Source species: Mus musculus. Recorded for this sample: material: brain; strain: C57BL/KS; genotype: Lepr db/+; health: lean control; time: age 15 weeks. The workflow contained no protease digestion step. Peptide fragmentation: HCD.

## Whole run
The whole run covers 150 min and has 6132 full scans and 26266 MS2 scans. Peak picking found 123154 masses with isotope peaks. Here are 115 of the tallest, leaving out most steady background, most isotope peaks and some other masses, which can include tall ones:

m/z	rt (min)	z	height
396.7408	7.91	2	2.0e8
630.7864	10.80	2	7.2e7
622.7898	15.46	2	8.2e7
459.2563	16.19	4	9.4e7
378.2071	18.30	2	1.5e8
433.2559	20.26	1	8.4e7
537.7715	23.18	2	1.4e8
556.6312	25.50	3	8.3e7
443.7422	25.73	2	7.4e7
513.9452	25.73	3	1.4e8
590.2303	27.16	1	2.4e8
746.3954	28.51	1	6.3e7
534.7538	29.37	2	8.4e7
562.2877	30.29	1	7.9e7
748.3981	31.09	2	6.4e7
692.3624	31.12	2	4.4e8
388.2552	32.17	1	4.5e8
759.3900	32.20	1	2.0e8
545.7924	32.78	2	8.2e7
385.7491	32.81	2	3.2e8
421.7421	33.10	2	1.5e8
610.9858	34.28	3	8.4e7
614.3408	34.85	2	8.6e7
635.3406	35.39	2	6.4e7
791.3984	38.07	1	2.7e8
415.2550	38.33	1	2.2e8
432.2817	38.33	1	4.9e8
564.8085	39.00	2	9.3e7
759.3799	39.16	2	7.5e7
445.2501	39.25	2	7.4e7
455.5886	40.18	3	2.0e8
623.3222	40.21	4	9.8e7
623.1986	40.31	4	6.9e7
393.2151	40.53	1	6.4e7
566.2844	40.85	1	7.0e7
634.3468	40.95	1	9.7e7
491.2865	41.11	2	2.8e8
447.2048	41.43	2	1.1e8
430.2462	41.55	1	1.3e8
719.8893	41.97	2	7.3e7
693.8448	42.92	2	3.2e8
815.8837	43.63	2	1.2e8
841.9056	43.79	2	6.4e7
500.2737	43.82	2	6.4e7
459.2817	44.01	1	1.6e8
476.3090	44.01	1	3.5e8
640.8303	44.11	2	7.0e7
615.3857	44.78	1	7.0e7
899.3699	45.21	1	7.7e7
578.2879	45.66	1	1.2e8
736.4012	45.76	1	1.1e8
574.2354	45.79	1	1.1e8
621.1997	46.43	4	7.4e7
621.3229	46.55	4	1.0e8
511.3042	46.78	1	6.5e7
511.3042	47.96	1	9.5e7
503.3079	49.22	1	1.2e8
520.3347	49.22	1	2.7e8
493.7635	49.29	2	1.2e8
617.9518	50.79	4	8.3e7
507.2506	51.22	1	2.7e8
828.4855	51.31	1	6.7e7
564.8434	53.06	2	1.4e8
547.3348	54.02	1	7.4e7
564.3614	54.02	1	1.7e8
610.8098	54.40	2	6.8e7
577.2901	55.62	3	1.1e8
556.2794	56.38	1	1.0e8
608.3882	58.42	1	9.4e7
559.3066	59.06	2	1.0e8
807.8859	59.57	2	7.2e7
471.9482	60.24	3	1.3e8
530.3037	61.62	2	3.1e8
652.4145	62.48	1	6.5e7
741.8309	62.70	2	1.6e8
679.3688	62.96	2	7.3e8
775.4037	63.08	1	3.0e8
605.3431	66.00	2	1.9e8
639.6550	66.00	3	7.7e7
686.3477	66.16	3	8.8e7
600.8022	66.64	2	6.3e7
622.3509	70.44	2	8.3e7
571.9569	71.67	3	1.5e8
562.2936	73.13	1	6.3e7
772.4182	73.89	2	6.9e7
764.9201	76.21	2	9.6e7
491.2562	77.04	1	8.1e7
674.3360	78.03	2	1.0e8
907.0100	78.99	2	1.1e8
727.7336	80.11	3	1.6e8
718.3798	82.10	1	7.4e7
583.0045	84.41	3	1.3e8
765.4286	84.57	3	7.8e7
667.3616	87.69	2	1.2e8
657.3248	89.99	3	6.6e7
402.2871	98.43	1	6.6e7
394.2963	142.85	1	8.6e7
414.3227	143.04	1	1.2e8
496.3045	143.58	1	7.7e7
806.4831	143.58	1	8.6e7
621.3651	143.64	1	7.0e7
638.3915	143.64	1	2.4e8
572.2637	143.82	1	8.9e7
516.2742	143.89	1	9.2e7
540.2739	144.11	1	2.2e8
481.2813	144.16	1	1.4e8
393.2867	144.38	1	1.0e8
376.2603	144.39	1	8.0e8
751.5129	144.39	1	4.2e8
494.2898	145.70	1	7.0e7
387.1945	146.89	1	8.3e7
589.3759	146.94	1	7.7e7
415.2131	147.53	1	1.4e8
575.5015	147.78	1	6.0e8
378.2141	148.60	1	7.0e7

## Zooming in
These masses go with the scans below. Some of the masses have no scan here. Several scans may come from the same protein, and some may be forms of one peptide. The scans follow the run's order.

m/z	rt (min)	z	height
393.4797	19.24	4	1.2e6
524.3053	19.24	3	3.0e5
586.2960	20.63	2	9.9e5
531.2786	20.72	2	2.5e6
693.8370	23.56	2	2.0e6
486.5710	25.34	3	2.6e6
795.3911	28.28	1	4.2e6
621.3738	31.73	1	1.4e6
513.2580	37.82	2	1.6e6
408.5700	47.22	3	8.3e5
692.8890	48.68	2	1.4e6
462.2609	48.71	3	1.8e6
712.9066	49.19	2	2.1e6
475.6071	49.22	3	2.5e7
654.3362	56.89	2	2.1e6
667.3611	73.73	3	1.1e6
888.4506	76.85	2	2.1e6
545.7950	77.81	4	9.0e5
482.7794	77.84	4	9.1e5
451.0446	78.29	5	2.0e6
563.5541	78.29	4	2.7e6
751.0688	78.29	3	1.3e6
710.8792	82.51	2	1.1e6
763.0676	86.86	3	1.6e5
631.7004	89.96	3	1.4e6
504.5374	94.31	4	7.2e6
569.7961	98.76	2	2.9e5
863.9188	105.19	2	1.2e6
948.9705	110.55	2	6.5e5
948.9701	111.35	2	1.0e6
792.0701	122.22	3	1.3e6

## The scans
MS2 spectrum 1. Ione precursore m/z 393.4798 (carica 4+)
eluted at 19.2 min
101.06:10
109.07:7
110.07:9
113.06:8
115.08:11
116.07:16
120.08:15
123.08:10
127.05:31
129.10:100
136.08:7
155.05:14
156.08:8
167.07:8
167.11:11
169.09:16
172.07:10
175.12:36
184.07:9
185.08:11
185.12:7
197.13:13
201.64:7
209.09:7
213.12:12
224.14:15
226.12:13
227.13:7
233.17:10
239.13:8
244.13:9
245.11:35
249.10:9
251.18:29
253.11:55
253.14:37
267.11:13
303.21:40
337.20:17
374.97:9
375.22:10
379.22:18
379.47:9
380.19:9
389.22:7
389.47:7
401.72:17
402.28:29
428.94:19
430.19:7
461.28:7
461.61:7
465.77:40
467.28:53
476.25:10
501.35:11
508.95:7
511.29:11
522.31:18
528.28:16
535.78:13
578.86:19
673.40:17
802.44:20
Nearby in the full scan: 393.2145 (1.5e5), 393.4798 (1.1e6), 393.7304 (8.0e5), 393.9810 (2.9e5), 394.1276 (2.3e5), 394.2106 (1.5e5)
Ranked matches:
- GNDKLIKEGDVVKR [0.99]
Protein: ATP synthase F(1) complex subunit alpha, mitochondrial (Atp5f1a, Q03265)
Interpreted peaks: y12 3+ 467.28 | y2 303.21 | y8 2+ 465.77 | y1 175.12 | y4 2+ 251.18 | y3 402.28 | y7 802.44 | y11 3+ 428.94 | y10 2+ 578.86 | y9 2+ 522.31 | y13 4+ 379.22 | y6 673.40 | y6 2+ 337.20 | y7 2+ 401.72 | b5 528.28 | b2-NH3 155.05 | b10 2+ 535.78 | y4 501.35 | b2 172.07 | y13 4+ 13C 379.47 | y3 2+ 201.64 | precursor-NH3 4+ 389.22 | precursor-NH3 4+ 13C 389.47 | int. KEGD 430.19

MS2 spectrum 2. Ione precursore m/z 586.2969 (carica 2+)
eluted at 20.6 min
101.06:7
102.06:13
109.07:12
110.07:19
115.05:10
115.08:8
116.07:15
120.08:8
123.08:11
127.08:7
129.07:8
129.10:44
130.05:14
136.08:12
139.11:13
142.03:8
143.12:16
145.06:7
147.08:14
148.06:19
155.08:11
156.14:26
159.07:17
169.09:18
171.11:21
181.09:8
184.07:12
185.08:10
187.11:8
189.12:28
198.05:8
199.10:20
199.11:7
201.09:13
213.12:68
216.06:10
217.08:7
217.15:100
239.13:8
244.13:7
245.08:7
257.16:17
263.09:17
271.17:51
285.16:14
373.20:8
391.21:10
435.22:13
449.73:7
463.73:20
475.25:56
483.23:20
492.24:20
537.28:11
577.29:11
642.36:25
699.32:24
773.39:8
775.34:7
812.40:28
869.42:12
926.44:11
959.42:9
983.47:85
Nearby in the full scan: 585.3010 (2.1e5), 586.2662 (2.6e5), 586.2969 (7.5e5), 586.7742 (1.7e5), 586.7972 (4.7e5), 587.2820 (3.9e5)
Ranked matches:
- KGGGGGGGGGGLGGGLG [0.90]
Protein: Calpain small subunit 1 (Capns1, O88456)
Interpreted peaks: b15 983.47 | b12 812.40 | y2 189.12 | b11 699.32 | y2-H2O 171.11 | b15-H2O 2+ 483.23 | b15 2+ 492.24 | b14 2+ 463.73 | y4-H2O 285.16 | b13 2+ 435.22 | b13 869.42 | b14 926.44 | precursor-H2O 2+ 577.29

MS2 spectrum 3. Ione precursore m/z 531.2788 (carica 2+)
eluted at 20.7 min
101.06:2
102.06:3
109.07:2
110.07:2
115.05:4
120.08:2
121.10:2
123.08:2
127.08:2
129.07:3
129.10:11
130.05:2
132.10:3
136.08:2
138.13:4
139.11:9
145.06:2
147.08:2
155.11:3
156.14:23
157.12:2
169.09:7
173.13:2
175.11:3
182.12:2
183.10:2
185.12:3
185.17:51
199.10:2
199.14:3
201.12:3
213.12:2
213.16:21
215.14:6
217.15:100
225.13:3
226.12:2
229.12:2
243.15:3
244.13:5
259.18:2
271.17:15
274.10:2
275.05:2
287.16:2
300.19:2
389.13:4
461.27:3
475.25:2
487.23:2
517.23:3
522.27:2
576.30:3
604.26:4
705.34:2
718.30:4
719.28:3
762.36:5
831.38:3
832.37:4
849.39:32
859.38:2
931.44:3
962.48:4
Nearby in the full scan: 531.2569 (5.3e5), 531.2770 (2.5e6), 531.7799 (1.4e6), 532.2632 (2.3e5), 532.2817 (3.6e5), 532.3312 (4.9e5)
Ranked matches:
- VLSGEDKSNI [0.99]
Protein: Hemoglobin subunit alpha (Hba, P01942) (or a close relative)
Interpreted peaks: a2 185.17 | y8 849.39 | b2 213.16 | y7 762.36 | y8-NH3 832.37 | int. SGED 389.13 | y9 962.48 | imm E 102.06 | y8-H2O 831.38 | y4 461.27 | y5 576.30 | y1 132.10 | precursor-H2O 2+ 522.27 | y2-NH3 229.12 | y6 705.34 | b3 300.19 | int. SGE 274.10

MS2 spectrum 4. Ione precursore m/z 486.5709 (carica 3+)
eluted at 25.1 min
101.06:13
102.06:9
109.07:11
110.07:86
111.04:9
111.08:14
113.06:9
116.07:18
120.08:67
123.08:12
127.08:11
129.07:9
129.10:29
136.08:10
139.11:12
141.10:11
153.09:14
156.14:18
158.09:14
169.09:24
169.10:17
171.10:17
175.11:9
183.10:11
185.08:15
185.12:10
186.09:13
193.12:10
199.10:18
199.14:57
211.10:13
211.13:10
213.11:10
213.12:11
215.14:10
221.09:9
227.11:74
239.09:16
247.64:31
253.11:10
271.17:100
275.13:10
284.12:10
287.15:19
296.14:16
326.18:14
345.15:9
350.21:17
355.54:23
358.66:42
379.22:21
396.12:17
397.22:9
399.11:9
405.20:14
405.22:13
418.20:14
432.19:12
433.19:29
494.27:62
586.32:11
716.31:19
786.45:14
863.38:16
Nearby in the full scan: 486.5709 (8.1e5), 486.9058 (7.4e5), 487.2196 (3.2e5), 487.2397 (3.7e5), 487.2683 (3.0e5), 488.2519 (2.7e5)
Ranked matches:
- ASHHPADFTPAVHA [0.99]
Protein: Hemoglobin subunit alpha (Hba, P01942) (or a close relative)
Interpreted peaks: imm H 110.07 | y2 227.11 | imm F 120.08 | y5 494.27 | b7 2+ 358.66 | y5 2+ 247.64 | b4 433.19 | b7 716.31 | b3 296.14 | b8 863.38 | y3 326.18 | a4 405.20 | int. PAVH 405.22 | b8 2+ 432.19 | int. PAD 284.12 | y4 397.22

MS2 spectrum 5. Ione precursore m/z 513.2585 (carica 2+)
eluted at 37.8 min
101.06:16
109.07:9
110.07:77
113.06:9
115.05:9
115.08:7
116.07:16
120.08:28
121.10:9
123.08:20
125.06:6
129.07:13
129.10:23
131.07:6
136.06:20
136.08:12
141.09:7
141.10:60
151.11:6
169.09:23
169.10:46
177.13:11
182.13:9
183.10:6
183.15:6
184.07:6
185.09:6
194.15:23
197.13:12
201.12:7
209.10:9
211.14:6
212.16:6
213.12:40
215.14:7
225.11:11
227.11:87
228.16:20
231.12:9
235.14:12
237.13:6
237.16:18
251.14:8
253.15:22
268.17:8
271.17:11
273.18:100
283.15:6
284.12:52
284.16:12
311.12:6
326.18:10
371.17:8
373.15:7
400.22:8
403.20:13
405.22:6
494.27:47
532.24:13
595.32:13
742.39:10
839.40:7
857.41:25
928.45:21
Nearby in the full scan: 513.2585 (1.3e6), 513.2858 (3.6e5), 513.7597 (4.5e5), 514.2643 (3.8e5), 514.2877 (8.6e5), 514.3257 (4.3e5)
Compared with scan 4, the neutral mass is about 432.19 Da lighter. Recurring here: scan 4's y2, y3 and y5. Moved by the same mass: scan 4's b7 to 284.12 (b3 here).
Ranked matches:
- PADFTPAVHA [0.99]
Protein: Hemoglobin subunit alpha (Hba, P01942) (or a close relative)
Interpreted peaks: y2 227.11 | imm H 110.07 | a2 141.10 | b3 284.12 | y5 494.27 | b2 169.10 | imm F 120.08 | y8 857.41 | y9 928.45 | y6 595.32 | b5 532.24 | y3 326.18 | y7 742.39 | y2-H2O 209.10 | int. PAV 268.17 | y8-H2O 839.40 | int. VH 237.13 | int. PAVH 405.22

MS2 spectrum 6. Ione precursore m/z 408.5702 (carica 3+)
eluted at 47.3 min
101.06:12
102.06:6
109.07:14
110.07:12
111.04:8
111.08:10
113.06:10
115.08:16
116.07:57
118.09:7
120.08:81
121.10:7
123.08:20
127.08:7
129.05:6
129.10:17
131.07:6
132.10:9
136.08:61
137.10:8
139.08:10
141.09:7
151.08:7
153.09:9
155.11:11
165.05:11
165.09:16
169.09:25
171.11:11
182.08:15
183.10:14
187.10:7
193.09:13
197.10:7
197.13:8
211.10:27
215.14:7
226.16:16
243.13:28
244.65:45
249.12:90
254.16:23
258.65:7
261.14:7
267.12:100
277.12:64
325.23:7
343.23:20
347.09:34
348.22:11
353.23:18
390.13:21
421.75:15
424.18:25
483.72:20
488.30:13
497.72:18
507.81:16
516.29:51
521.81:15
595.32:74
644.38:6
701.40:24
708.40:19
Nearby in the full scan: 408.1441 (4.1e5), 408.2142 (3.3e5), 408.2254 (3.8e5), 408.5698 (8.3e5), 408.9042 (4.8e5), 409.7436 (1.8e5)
Ranked matches:
- PRVYIGRLSY [0.99]
Protein: Serine/arginine-rich splicing factor 4 (Srsf4, Q8VE97) (or a close relative)
Interpreted peaks: y5 595.32 | imm Y 136.08 | b4 516.29 | b2 254.16 | y6 708.40 | b3 353.23 | b7 2+ 421.75 | b9 2+ 521.81 | y1 182.08 | a4 488.30 | a3 325.23 | b4 2+ 258.65

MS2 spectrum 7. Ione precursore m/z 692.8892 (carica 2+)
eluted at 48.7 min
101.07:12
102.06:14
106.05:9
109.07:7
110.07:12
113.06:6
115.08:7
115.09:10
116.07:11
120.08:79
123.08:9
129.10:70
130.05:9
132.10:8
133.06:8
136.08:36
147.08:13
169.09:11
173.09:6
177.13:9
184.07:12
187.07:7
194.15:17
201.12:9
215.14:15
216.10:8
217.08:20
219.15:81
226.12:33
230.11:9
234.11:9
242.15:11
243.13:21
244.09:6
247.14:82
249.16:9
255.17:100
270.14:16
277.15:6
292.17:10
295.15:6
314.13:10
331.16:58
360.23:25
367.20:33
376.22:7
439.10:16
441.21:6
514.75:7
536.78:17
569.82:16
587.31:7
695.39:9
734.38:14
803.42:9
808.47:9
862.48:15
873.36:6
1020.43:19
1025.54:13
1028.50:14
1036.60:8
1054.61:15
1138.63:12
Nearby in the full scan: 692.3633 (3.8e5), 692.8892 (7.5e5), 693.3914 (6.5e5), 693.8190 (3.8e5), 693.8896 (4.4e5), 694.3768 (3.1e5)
Ranked matches:
- FVLYKFKQPQS [0.99]
Protein: Amine oxidase [flavin-containing] A (Maoa, Q64133)
Interpreted peaks: b2 247.14 | a2 219.15 | imm F 120.08 | y3 331.16 | imm Y 136.08 | int. QP 226.12 | b3 360.23 | y2-NH3 217.08 | y9 2+ 569.82 | y7 862.48 | b8 1054.61 | y6 734.38 | y8 1025.54 | imm Q 101.07 | y9 1138.63 | y3-NH3 314.13 | int. YK 292.17 | y1 106.05 | int. LY-CO 249.16 | y2 234.11 | y2-H2O 216.10 | b8-H2O 1036.60 | y5 587.31 | int. VLY 376.22 | int. LY 277.15 | y4-H2O 441.21

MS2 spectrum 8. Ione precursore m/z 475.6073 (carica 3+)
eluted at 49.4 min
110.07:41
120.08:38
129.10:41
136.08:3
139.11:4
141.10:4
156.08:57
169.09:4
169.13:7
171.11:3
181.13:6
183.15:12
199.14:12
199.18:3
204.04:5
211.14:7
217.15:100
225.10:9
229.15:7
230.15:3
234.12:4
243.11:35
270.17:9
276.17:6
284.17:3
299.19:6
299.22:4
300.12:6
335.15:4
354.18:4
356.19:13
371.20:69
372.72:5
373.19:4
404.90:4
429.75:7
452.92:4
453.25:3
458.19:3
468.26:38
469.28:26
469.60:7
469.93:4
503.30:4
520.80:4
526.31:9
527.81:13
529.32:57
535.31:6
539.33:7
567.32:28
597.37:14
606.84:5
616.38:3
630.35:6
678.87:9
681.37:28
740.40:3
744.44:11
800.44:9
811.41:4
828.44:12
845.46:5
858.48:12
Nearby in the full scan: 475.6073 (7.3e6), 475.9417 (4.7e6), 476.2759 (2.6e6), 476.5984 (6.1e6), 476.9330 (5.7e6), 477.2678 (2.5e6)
Ranked matches:
- RVDPVNFKLLSH [0.99]
Protein: Hemoglobin subunit alpha (Hba, P01942) (or a close relative)
Interpreted peaks: b3 371.20 | y1 156.08 | imm H 110.07 | b4 468.26 | b2-NH3 2+ 120.08 | y2 243.11 | b6 681.37 | b5 567.32 | y4 469.28 | y5 597.37 | y9 2+ 527.81 | y3 356.19 | b7 828.44 | y7 858.48 | y6 744.44 | y2-H2O 225.10 | b9-H2O 2+ 526.31 | a7 800.44 | y7 2+ 429.75 | a5 539.33 | precursor-H2O 3+ 469.60 | int. FK 276.17 | b9 2+ 535.31 | y5 2+ 299.19 | y6 2+ 372.72 | b3-NH3 354.18 | b7-NH3 811.41 | int. NFKL 503.30 | precursor-NH3 3+ 469.93 | b5 2+ 284.17

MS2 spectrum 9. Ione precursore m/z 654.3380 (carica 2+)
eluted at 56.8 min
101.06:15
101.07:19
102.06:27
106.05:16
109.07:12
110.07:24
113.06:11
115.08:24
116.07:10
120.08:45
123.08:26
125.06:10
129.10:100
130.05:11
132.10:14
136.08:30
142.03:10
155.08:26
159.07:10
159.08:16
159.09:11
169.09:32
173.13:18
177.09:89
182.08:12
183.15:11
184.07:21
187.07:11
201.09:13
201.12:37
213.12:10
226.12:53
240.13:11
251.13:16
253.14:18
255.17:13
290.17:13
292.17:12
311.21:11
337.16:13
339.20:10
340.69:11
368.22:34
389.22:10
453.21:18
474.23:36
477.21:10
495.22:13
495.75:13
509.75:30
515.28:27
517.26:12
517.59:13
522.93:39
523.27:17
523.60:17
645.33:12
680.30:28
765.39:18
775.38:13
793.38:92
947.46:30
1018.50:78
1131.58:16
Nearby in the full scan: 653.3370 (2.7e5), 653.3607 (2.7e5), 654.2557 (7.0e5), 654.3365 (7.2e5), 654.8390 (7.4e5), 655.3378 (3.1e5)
Ranked matches:
- AAGHLDDLPGALSA [0.90]
Protein: Hemoglobin subunit alpha (Hba, P01942) (or a close relative)
Interpreted peaks: b8 793.38 | y2 177.09 | b11 1018.50 | int. PGA 226.12 | b10 2+ 474.23 | b10 947.46 | b11 2+ 509.75 | b7 680.30 | y6 515.28 | imm H 110.07 | a8 765.39 | b12 1131.58 | y2-H2O 159.08 | y3 290.17 | b8-H2O 775.38 | b4 337.16 | precursor-H2O 2+ 645.33 | int. LPGA 339.20

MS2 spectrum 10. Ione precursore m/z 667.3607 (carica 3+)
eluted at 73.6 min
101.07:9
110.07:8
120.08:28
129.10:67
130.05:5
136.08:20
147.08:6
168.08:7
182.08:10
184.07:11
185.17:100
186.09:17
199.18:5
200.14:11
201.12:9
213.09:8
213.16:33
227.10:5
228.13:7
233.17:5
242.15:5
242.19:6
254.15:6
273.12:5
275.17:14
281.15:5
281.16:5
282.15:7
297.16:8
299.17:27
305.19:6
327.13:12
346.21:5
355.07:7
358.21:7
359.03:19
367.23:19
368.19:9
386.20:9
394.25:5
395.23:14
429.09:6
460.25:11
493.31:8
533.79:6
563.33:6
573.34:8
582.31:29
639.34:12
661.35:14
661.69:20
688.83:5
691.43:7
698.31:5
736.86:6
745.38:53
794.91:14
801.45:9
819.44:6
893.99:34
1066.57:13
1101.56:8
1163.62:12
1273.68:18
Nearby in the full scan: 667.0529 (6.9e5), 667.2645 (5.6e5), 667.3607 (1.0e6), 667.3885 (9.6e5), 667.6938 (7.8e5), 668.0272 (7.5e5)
Ranked matches:
- QGLIVPDNPPYDKGAFRI [0.99]
Protein: Ubiquitin-conjugating enzyme E2 L3 (Ube2l3, P68037)
Interpreted peaks: y13 2+ 745.38 | y10 2+ 582.31 | imm F 120.08 | b3 299.17 | precursor-NH3 3+ 661.69 | imm Y 136.08 | b2 186.09 | b4-NH3 395.23 | precursor-H2O 3+ 661.35 | y14 2+ 794.91 | y9 1066.57 | int. PDN 327.13 | y10 1163.62 | y11 2+ 639.34 | a1 101.07 | b5-H2O 493.31 | b2-H2O 168.08 | y6 691.43 | b3-NH3 282.15 | b8-H2O 819.44 | y5 563.33 | y13-NH3 2+ 736.86 | y9 2+ 533.79 | b3-H2O 281.16 | b4-H2O 394.25

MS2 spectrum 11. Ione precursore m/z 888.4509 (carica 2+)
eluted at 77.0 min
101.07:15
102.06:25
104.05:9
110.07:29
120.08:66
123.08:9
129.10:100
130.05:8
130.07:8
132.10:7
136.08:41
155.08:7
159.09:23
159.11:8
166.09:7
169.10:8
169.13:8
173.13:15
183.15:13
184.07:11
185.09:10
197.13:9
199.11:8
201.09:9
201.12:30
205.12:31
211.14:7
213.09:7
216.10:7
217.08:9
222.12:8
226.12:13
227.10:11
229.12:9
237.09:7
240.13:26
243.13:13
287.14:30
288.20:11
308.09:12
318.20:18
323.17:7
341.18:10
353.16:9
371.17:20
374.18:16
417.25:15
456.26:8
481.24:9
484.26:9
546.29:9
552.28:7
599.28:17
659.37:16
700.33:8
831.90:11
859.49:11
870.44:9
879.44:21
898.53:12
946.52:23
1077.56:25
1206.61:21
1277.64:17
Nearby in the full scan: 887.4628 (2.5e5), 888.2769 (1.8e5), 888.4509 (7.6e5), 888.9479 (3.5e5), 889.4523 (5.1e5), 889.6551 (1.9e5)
Ranked matches:
- (-17.03)-QKTGTAEMSSILEERI [0.99]
Protein: ATP synthase F(1) complex subunit alpha, mitochondrial (Atp5f1a, Q03265)
Interpreted peaks: b2 240.13 | y9 1077.56 | imm E 102.06 | y8 946.52 | precursor-H2O 2+ 879.44 | y10 1206.61 | y11 1277.64 | y5 659.37 | y3 417.25 | imm Q 101.07 | y7 859.49 | y2 288.20 | b3 341.18 | b5-H2O 481.24 | imm M 104.05 | y4 546.29 | b2-H2O 222.12 | b6-H2O 552.28 | y1 132.10 | b3-H2O 323.17

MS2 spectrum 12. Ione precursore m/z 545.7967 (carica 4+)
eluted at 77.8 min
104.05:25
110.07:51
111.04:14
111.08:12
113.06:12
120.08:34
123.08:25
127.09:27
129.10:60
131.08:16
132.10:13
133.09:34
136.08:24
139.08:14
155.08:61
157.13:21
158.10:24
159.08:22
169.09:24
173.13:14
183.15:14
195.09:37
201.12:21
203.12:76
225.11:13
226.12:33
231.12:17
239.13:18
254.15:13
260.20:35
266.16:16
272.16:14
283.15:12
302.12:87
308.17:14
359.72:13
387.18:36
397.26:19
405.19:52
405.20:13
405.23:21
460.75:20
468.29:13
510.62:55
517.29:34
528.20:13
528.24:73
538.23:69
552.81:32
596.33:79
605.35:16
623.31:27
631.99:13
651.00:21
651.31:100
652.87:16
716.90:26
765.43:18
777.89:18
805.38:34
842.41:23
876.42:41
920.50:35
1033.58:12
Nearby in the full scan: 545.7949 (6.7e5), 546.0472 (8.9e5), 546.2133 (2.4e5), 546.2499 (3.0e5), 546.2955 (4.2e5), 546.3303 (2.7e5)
Ranked matches:
- GHLDDLPGALSALSDLHAHKL [0.99]
Protein: Hemoglobin subunit alpha (Hba, P01942) (or a close relative)
Interpreted peaks: b6 651.31 | y11 2+ 596.33 | b5 538.23 | int. PG 155.08 | y15 3+ 510.62 | b4-H2O 405.19 | imm H 110.07 | b9 876.42 | b2 195.09 | y8 920.50 | y2 260.20 | b8 805.38 | y9 2+ 517.29 | int. PGA 226.12 | y10 2+ 552.81 | a6 623.31 | int. PG-CO 127.09 | y14 2+ 716.90 | int. SA 159.08 | int. LS 201.12 | y8 2+ 460.75 | y3 397.26 | y15 2+ 765.43 | int. SA-CO 131.08 | y5 605.35 | y12 2+ 652.87 | int. HK 266.16 | b3 308.17 | int. LS-CO 173.13 | int. ALS 272.16 | int. ALS-H2O 254.15 | y6 2+ 359.72 | y1 132.10 | y4 468.29 | y9 1033.58

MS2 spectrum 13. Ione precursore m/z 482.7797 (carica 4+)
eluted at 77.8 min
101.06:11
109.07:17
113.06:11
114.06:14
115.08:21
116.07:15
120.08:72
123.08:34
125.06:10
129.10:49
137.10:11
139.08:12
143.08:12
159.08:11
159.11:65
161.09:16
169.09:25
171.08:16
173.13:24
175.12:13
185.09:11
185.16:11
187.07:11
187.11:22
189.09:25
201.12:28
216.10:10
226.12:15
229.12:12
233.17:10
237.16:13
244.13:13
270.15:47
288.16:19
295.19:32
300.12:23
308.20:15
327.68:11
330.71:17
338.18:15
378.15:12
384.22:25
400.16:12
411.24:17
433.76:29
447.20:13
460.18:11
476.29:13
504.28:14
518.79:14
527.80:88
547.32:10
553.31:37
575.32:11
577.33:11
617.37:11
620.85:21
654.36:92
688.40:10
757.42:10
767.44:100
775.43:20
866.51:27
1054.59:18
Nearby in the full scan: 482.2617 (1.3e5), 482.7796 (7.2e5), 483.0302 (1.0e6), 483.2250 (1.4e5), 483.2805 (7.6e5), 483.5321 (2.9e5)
Ranked matches:
- LDKFLASVSTVLTSKYR [0.50]
- LDKFIASVSTVLTSKYR [0.50]
I/L variants: identical fragment masses.
Protein: Hemoglobin subunit alpha (Hba, P01942) (or a close relative)
Interpreted peaks, assuming the first: y6 767.44 | y5 654.36 | y9 2+ 527.80 | imm F 120.08 | int. SV-CO 159.11 | int. VST-H2O 270.15 | y4 553.31 | y7 2+ 433.76 | a2 201.12 | y7 866.51 | int. ST 189.09 | y6 2+ 384.22 | int. SV 187.11 | y11 2+ 620.85 | b7 775.43 | int. VST 288.16 | y9 1054.59 | int. ST-H2O 171.08 | int. ST-CO 161.09 | y2 338.18 | b4 504.28 | y9-H2O 2+ 518.79 | a4 476.29 | b4-NH3 2+ 244.13 | y1 175.12 | b2 229.12 | int. AS 159.08 | b5 617.37 | y5 2+ 327.68 | y10 2+ 577.33 | b7-H2O 757.42 | b6 688.40

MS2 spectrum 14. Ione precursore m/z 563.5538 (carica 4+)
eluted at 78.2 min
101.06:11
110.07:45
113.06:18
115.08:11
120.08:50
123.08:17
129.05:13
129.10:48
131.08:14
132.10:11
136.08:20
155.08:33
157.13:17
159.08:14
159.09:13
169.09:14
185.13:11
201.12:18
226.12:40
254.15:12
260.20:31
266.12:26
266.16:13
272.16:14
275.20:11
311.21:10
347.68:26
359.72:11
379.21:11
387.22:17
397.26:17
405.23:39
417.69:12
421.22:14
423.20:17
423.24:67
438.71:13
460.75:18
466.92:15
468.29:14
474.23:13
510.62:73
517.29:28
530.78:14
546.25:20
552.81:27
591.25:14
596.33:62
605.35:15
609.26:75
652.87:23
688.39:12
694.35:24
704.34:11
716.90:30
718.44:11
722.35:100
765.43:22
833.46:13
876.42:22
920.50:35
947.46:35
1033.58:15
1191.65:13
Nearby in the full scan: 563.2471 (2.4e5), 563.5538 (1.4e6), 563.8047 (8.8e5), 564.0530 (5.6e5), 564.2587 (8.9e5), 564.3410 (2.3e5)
Against scan 12, the neutral mass is about 71.03 Da heavier. Shared peaks include scan 12's y9, y9 2+, y10 2+, y11 2+, y12 2+, y14 2+, y15 2+ and y15 3+. Shifted by that mass: scan 12's b3 to 379.21 (b4 here), b5 to 609.26 (b6 here), b6 to 722.35 (b7 here), b8 to 876.42 (b9 here), b9 to 947.46 (b10 here).
Ranked matches:
- AGHLDDLPGALSALSDLHAHKL [0.99]
Protein: Hemoglobin subunit alpha (Hba, P01942) (or a close relative)
Interpreted peaks: b7 722.35 | b6 609.26 | y15 3+ 510.62 | y11 2+ 596.33 | imm H 110.07 | int. PGA 226.12 | y8 920.50 | b10 947.46 | int. PG 155.08 | y2 260.20 | y14 2+ 716.90 | y9 2+ 517.29 | y10 2+ 552.81 | b3 266.12 | a7 694.35 | y12 2+ 652.87 | b9 876.42 | y15 2+ 765.43 | int. LS 201.12 | y8 2+ 460.75 | int. GHLD 423.20 | int. AL-CO 157.13 | y3 397.26 | y9 1033.58 | y5 605.35 | int. SA 159.08 | y4 468.29 | int. SA-CO 131.08 | b11 2+ 530.78 | int. ALS 272.16 | b6-H2O 591.25 | b9 2+ 438.71 | b10 2+ 474.23 | y7 833.46 | int. HK 266.16 | y11 1191.65 | y13 2+ 688.39 | int. ALS-H2O 254.15 | y6 2+ 359.72 | y6 718.44 | int. AL 185.13 | b4 379.21 | b7-H2O 704.34 | y1 132.10

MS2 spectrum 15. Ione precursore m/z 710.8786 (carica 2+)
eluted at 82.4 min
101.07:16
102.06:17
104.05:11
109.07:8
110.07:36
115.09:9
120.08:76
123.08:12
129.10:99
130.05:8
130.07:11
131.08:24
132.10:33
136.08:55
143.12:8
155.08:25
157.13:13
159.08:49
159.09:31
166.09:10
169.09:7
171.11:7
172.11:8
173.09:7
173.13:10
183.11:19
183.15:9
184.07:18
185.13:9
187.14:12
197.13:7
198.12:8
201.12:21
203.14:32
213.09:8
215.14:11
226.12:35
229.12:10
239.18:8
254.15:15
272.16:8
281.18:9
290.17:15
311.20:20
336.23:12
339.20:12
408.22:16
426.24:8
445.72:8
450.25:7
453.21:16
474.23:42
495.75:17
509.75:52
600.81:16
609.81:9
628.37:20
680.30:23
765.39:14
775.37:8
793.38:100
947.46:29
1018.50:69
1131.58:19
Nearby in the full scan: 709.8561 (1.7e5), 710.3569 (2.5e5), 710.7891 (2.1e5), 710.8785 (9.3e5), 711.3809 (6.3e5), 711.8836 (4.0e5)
Relative to scan 9, this peptide measures about 113.08 Da heavier. Recurring here: scan 9's b7, b8, b10, b10 2+, b11, b11 2+ and b12. Moved by the same mass: that scan's b4 to 450.25 (b5 here), y2 to 290.17 (y3 here), y6 to 628.37 (y7 here).
Ranked matches:
- AAGHLDDLPGALSAL [0.99]
Protein: Hemoglobin subunit alpha (Hba, P01942) (or a close relative)
Interpreted peaks: b8 793.38 | b11 1018.50 | b11 2+ 509.75 | b10 2+ 474.23 | imm H 110.07 | int. PGA 226.12 | y1 132.10 | y2 203.14 | b10 947.46 | b7 680.30 | y7 628.37 | b12 1131.58 | b13-H2O 2+ 600.81 | y3 290.17 | a8 765.39 | int. LPGA 339.20 | b13 2+ 609.81 | a2 115.09 | y2-H2O 185.13 | y3-H2O 272.16 | a3 172.11 | b9 2+ 445.72 | int. PGALS 426.24 | b8-H2O 775.37 | b5 450.25

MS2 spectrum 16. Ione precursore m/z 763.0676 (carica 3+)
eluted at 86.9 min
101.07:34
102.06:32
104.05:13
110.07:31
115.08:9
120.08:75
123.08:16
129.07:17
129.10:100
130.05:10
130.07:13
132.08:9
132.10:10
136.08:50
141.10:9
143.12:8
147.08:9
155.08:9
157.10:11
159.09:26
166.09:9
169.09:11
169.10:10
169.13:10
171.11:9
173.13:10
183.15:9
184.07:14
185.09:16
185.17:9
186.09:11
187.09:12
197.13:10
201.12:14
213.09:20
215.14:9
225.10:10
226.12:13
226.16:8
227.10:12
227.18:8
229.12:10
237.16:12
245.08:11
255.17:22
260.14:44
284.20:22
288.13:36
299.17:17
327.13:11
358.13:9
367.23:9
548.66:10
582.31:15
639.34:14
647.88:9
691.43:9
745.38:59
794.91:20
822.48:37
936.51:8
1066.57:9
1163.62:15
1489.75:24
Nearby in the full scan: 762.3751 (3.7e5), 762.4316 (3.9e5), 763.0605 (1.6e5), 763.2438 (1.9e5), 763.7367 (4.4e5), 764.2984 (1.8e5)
Against scan 10, the neutral mass is about 287.12 Da heavier. Shared peaks include scan 10's y6, y9, y10, y10 2+, y11 2+, y13 2+ and y14 2+.
Ranked matches:
- TWQGLIVPDNPPYDKGAFRI [0.90]
Protein: Ubiquitin-conjugating enzyme E2 L3 (Ube2l3, P68037)
Interpreted peaks: imm F 120.08 | y13 2+ 745.38 | imm Y 136.08 | a2 260.14 | b2 288.13 | imm Q 101.07 | imm W 159.09 | y13 1489.75 | int. GLI 284.20 | y14 2+ 794.91 | int. QGL 299.17 | y10 2+ 582.31 | y10 1163.62 | y11 2+ 639.34 | int. PDN 327.13 | y1 132.10 | y6 691.43 | y9 1066.57 | y17 2+ 936.51

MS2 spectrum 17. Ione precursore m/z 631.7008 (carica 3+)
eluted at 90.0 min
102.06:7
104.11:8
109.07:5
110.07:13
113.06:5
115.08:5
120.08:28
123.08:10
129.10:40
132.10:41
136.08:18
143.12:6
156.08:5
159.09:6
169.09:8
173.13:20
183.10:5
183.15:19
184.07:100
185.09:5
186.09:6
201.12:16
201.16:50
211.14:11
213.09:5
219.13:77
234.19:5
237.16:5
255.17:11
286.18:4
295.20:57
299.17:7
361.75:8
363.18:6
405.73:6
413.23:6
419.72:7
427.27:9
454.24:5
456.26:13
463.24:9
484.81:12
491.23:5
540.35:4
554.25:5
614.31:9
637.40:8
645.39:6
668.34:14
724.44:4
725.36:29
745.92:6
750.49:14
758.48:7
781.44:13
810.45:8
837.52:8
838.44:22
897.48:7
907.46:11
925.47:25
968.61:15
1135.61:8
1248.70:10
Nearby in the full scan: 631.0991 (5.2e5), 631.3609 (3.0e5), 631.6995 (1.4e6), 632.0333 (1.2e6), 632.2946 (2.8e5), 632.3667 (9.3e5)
Ranked matches:
- GRELPDGLSPLLKNAISL [0.99]
Protein: Cdc42 effector protein 2 (Cdc42ep2, Q8JZX9)
Interpreted peaks: y2 219.13 | y1 132.10 | b7 725.36 | b9 925.47 | b8 838.44 | y2-H2O 201.12 | y9 968.61 | b6 668.34 | b4 456.26 | b15 2+ 781.44 | y9 2+ 484.81 | b9-H2O 907.46 | b12 1248.70 | b9 2+ 463.24 | int. LKNA 427.27 | int. PLLKNA 637.40 | a8 810.45 | b11 1135.61 | int. NAI 299.17 | imm E 102.06 | y7 758.48 | a9 897.48 | b8 2+ 419.72 | b14 2+ 745.92 | y6 645.39 | b7 2+ 363.18 | b9-H2O 2+ 454.24

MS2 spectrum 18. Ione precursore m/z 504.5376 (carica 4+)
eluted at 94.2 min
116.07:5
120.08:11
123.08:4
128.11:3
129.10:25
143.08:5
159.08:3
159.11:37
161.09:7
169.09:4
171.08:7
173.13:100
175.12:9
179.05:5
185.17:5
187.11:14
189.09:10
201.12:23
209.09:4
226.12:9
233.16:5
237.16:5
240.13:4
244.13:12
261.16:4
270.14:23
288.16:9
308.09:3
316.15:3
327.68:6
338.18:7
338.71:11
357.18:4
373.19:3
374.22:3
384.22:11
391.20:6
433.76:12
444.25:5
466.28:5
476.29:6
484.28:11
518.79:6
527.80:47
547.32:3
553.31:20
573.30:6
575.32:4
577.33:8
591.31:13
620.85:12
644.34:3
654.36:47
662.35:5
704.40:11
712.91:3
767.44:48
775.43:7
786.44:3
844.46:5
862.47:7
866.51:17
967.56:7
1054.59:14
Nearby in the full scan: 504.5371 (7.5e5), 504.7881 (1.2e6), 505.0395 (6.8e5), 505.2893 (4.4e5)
Ranked matches:
- SLDKFLASVSTVLTSKYR [0.50]
- SLDKFIASVSTVLTSKYR [0.50]
I/L variants: identical fragment masses.
Protein: Hemoglobin subunit alpha (Hba, P01942) (or a close relative)
Interpreted peaks, assuming the first: a2 173.13 | y6 767.44 | y5 654.36 | y9 2+ 527.80 | int. SV-CO 159.11 | b2 201.12 | y4 553.31 | y7 866.51 | y9 1054.59 | int. SV 187.11 | b5 591.31 | y11 2+ 620.85 | int. DK 244.13 | y7 2+ 433.76 | b6 704.40 | y6 2+ 384.22 | imm F 120.08 | y8 2+ 484.28 | int. ST 189.09 | y1 175.12 | a3 288.16 | y10 2+ 577.33 | int. ST-CO 161.09 | y8 967.56 | b8 862.47 | b7 775.43 | y2 338.18 | int. ST-H2O 171.08 | b5-H2O 573.30 | y5 2+ 327.68 | y9-H2O 2+ 518.79 | int. DKF 391.20 | b4 444.25 | b8-H2O 844.46 | y3 466.28 | int. FL-CO 233.16 | int. FL 261.16 | int. AS 159.08 | y13 2+ 712.91 | b3 316.15 | y14 2+ 786.44

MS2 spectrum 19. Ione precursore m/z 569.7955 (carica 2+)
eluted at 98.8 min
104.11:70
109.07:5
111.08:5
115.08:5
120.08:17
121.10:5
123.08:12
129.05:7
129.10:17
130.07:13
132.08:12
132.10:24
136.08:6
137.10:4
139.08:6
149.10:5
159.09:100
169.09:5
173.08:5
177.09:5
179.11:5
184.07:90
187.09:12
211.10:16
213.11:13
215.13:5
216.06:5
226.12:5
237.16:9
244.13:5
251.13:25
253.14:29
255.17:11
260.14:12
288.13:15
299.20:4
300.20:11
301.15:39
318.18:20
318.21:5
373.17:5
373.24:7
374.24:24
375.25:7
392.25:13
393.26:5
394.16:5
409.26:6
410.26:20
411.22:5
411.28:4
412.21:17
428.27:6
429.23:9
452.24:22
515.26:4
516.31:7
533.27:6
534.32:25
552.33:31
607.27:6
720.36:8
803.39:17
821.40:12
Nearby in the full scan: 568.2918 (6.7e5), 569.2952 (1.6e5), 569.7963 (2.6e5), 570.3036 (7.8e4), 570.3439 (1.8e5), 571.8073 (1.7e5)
Ranked matches:
- DKESFLTWL [0.99]
Protein: Transcriptional coactivator YAP1 (Yap1, P46938)
Interpreted peaks: imm W 159.09 | y1 132.10 | y2 318.18 | imm F 120.08 | b7-H2O 803.39 | b7 821.40 | b6 720.36 | b5 607.27 | b3 373.17 | b2-H2O 226.12 | b2 244.13

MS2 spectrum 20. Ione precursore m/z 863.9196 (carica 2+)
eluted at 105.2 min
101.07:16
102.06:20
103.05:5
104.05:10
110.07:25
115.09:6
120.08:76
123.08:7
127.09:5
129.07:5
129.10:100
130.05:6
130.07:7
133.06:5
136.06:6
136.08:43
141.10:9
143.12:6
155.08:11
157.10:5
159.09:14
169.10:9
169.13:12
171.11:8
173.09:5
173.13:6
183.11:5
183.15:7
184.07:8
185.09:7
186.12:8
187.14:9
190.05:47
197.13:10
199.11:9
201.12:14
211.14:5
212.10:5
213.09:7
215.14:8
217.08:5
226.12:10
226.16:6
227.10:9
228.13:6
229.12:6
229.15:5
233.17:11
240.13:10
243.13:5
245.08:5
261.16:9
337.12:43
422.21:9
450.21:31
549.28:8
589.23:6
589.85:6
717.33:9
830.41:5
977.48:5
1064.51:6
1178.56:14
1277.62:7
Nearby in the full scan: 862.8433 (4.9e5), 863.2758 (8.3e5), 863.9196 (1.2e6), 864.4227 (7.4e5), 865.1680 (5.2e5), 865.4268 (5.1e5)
Ranked matches:
- (+42.01)-M(+15.99)FLVNSFLKGGGGGGGGGG [0.99]
Protein: Calpain small subunit 1 (Capns1, O88456)
Interpreted peaks: imm F 120.08 | b1 190.05 | b2 337.12 | b3 450.21 | y15 1178.56 | imm M 104.05 | y11 717.33 | a3 422.21 | b4 549.28 | y16 1277.62 | y10 589.23 | y14 1064.51 | y13 977.48 | y12 830.41 | y2 133.06

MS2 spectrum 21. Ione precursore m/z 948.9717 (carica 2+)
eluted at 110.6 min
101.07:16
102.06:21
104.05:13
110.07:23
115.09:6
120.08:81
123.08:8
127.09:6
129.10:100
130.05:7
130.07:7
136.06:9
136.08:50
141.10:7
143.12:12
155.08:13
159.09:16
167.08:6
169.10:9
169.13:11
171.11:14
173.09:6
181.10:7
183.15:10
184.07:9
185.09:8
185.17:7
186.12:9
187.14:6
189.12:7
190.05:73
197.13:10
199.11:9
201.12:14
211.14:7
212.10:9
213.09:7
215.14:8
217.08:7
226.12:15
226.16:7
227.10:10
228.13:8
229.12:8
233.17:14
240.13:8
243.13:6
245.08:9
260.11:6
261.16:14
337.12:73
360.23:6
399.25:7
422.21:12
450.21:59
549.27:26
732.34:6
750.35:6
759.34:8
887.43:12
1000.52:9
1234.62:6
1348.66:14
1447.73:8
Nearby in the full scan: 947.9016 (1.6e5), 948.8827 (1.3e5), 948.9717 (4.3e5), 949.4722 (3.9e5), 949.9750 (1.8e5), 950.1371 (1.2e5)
Relative to scan 20, this peptide measures about 170.10 Da heavier. Recurring here: that scan's b1, b2, b3 and b4. Shifted by that mass: that scan's y10 to 759.34 (y12 here), y11 to 887.43 (y13 here), y12 to 1000.52 (y14 here), y14 to 1234.62 (y16 here), y15 to 1348.66 (y17 here).
Ranked matches:
- (+42.01)-M(+15.99)FLVNSFLKGGGGGGGGGGLG [0.99]
Protein: Calpain small subunit 1 (Capns1, O88456)
Interpreted peaks: imm F 120.08 | b2 337.12 | b1 190.05 | b3 450.21 | b4 549.27 | y17 1348.66 | int. FL-CO 233.17 | y2-H2O 171.11 | int. FL 261.16 | imm M 104.05 | y13 887.43 | a3 422.21 | y14 1000.52 | int. KG 186.12 | y12 759.34 | y3-H2O 228.13 | y18 1447.73 | y2 189.12 | b6 750.35 | y16 1234.62 | int. FLV 360.23 | b6-H2O 732.34

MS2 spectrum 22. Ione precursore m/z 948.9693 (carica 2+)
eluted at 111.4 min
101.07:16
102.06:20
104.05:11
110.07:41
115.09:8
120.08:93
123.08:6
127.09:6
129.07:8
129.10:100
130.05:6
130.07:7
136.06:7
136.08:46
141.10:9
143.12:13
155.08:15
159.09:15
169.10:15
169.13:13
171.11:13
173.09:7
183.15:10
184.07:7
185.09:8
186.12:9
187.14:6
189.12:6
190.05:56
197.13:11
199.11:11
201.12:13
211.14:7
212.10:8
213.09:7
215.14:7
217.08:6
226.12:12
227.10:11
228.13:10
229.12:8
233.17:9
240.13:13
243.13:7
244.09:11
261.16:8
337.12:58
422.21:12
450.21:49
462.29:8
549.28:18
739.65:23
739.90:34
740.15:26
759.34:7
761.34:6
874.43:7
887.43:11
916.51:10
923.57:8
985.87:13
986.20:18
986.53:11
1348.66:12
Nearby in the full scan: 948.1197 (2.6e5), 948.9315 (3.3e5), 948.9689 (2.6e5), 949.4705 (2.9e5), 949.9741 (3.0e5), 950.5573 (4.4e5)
The same precursor as scan 21. Recurring here: scan 21's b1, b2, b3, b4, y2, y12, y13 and y17.
Ranked matches:
- (+42.01)-M(+15.99)FLVNSFLKGGGGGGGGGGLG [0.90]
Protein: Calpain small subunit 1 (Capns1, O88456)
Interpreted peaks: imm F 120.08 | b2 337.12 | b1 190.05 | b3 450.21 | b4 549.28 | y2-H2O 171.11 | y17 1348.66 | a3 422.21 | y13 887.43 | imm M 104.05 | y3-H2O 228.13 | y12 759.34 | y2 189.12

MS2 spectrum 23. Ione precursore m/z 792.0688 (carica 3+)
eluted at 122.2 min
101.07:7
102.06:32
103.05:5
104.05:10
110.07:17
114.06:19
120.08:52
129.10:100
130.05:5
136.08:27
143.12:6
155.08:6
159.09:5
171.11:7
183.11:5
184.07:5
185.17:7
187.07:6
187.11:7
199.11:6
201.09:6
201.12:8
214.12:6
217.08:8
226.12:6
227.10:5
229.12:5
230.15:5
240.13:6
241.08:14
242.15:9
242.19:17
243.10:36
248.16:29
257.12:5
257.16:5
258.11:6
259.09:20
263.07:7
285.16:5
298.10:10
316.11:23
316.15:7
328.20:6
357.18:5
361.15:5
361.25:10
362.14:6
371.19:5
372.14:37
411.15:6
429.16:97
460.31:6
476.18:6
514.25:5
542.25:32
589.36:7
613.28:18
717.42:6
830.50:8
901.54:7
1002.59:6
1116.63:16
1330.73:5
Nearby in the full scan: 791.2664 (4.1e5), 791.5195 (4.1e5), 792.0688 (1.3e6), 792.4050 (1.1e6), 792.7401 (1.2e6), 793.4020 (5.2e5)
Ranked matches:
- (+42.01)-AEEGIAAGGVM(+15.99)DVNTALQEVLKT [0.99]
Protein: Small ribosomal subunit protein eS12 (Rps12, P63323)
Interpreted peaks: b4 429.16 | b3 372.14 | b2 243.10 | b5 542.25 | y1-H2O 102.06 | y2 248.16 | int. EEG 316.11 | int. EE 259.09 | b1 114.06 | b6 613.28 | int. LK 242.19 | y10 1116.63 | int. EE-H2O 241.08 | y3 361.25 | imm M 104.05 | int. EEG-H2O 298.10 | int. LQ 242.15 | int. EV-CO 201.12 | y7 830.50 | y8 901.54 | int. GI 171.11 | imm Q 101.07 | y5 589.36 | int. M(+15.99)D 263.07 | int. M(+15.99)DVN 476.18 | b4-H2O 411.15 | int. QE 258.11 | int. GI-CO 143.12 | y6 717.42 | y9 1002.59 | int. VM(+15.99)D 362.14 | int. EG 187.07 | y4 460.31 | int. VN 214.12 | int. QEV 357.18 | int. GGVM(+15.99) 361.15 | y12 1330.73 | int. EV 229.12 | int. AGGV 285.16 | y2-H2O 230.15 | int. AAGG 257.12 | int. LQE 371.19 | a5 514.25

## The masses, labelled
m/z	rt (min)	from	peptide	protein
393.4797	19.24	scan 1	GNDKLIKEGDVVKR	Atp5f1a
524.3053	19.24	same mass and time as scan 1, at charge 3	GNDKLIKEGDVVKR	Atp5f1a
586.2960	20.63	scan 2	KGGGGGGGGGGLGGGLG	Capns1
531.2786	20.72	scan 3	VLSGEDKSNI	Hba (or a close relative)
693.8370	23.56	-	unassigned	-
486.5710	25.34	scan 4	ASHHPADFTPAVHA	Hba (or a close relative)
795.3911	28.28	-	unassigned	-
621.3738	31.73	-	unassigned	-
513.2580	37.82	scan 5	PADFTPAVHA	Hba (or a close relative)
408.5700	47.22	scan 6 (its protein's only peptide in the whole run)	PRVYIGRLSY	Srsf4 (or a close relative) (rests on one peptide)
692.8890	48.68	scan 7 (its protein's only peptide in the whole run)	FVLYKFKQPQS	Maoa (rests on one peptide)
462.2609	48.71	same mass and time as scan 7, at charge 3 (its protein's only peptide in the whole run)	FVLYKFKQPQS	Maoa (rests on one peptide)
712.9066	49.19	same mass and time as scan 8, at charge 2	RVDPVNFKLLSH	Hba (or a close relative)
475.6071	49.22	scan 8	RVDPVNFKLLSH	Hba (or a close relative)
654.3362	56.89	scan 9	AAGHLDDLPGALSA	Hba (or a close relative)
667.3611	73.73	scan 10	QGLIVPDNPPYDKGAFRI	Ube2l3
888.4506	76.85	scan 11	(-17.03)-QKTGTAEMSSILEERI	Atp5f1a
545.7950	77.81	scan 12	GHLDDLPGALSALSDLHAHKL	Hba (or a close relative)
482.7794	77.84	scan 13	LDKFLASVSTVLTSKYR (I or L uncertain)	Hba (or a close relative)
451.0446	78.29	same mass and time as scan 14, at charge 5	AGHLDDLPGALSALSDLHAHKL	Hba (or a close relative)
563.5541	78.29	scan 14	AGHLDDLPGALSALSDLHAHKL	Hba (or a close relative)
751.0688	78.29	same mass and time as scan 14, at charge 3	AGHLDDLPGALSALSDLHAHKL	Hba (or a close relative)
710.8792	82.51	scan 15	AAGHLDDLPGALSAL	Hba (or a close relative)
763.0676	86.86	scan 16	TWQGLIVPDNPPYDKGAFRI	Ube2l3
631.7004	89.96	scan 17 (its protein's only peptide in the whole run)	GRELPDGLSPLLKNAISL	Cdc42ep2 (rests on one peptide)
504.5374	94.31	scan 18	SLDKFLASVSTVLTSKYR (I or L uncertain)	Hba (or a close relative)
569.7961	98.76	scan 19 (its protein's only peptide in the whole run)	DKESFLTWL	Yap1 (rests on one peptide)
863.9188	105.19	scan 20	(+42.01)-M(+15.99)FLVNSFLKGGGGGGGGGG	Capns1
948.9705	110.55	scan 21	(+42.01)-M(+15.99)FLVNSFLKGGGGGGGGGGLG	Capns1
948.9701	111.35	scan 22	(+42.01)-M(+15.99)FLVNSFLKGGGGGGGGGGLG	Capns1
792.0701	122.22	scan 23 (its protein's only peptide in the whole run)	(+42.01)-AEEGIAAGGVM(+15.99)DVNTALQEVLKT	Rps12 (rests on one peptide)

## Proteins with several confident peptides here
- Scans 1 and 11: 2 peptides of ATP synthase F(1) complex subunit alpha, mitochondrial (Atp5f1a, Q03265). These scans cover residues 44-59 and 120-133 of its 553 residues.
- Scans 2, 20, 21 and 22: 3 peptides of Calpain small subunit 1 (Capns1, O88456). These scans cover residues 1-25 of its 268 residues.
- Scans 3, 4, 5, 8, 9, 12, 13, 14, 15 and 18: 10 peptides of Hemoglobin subunit alpha (Hba, P01942). These scans cover residues 2-11, 70-104 and 111-142 of its 142 residues. 1 of the peptides could also come from a close relative.
- Scans 10 and 16: 2 peptides of Ubiquitin-conjugating enzyme E2 L3 (Ube2l3, P68037). These scans cover residues 34-53 of its 154 residues.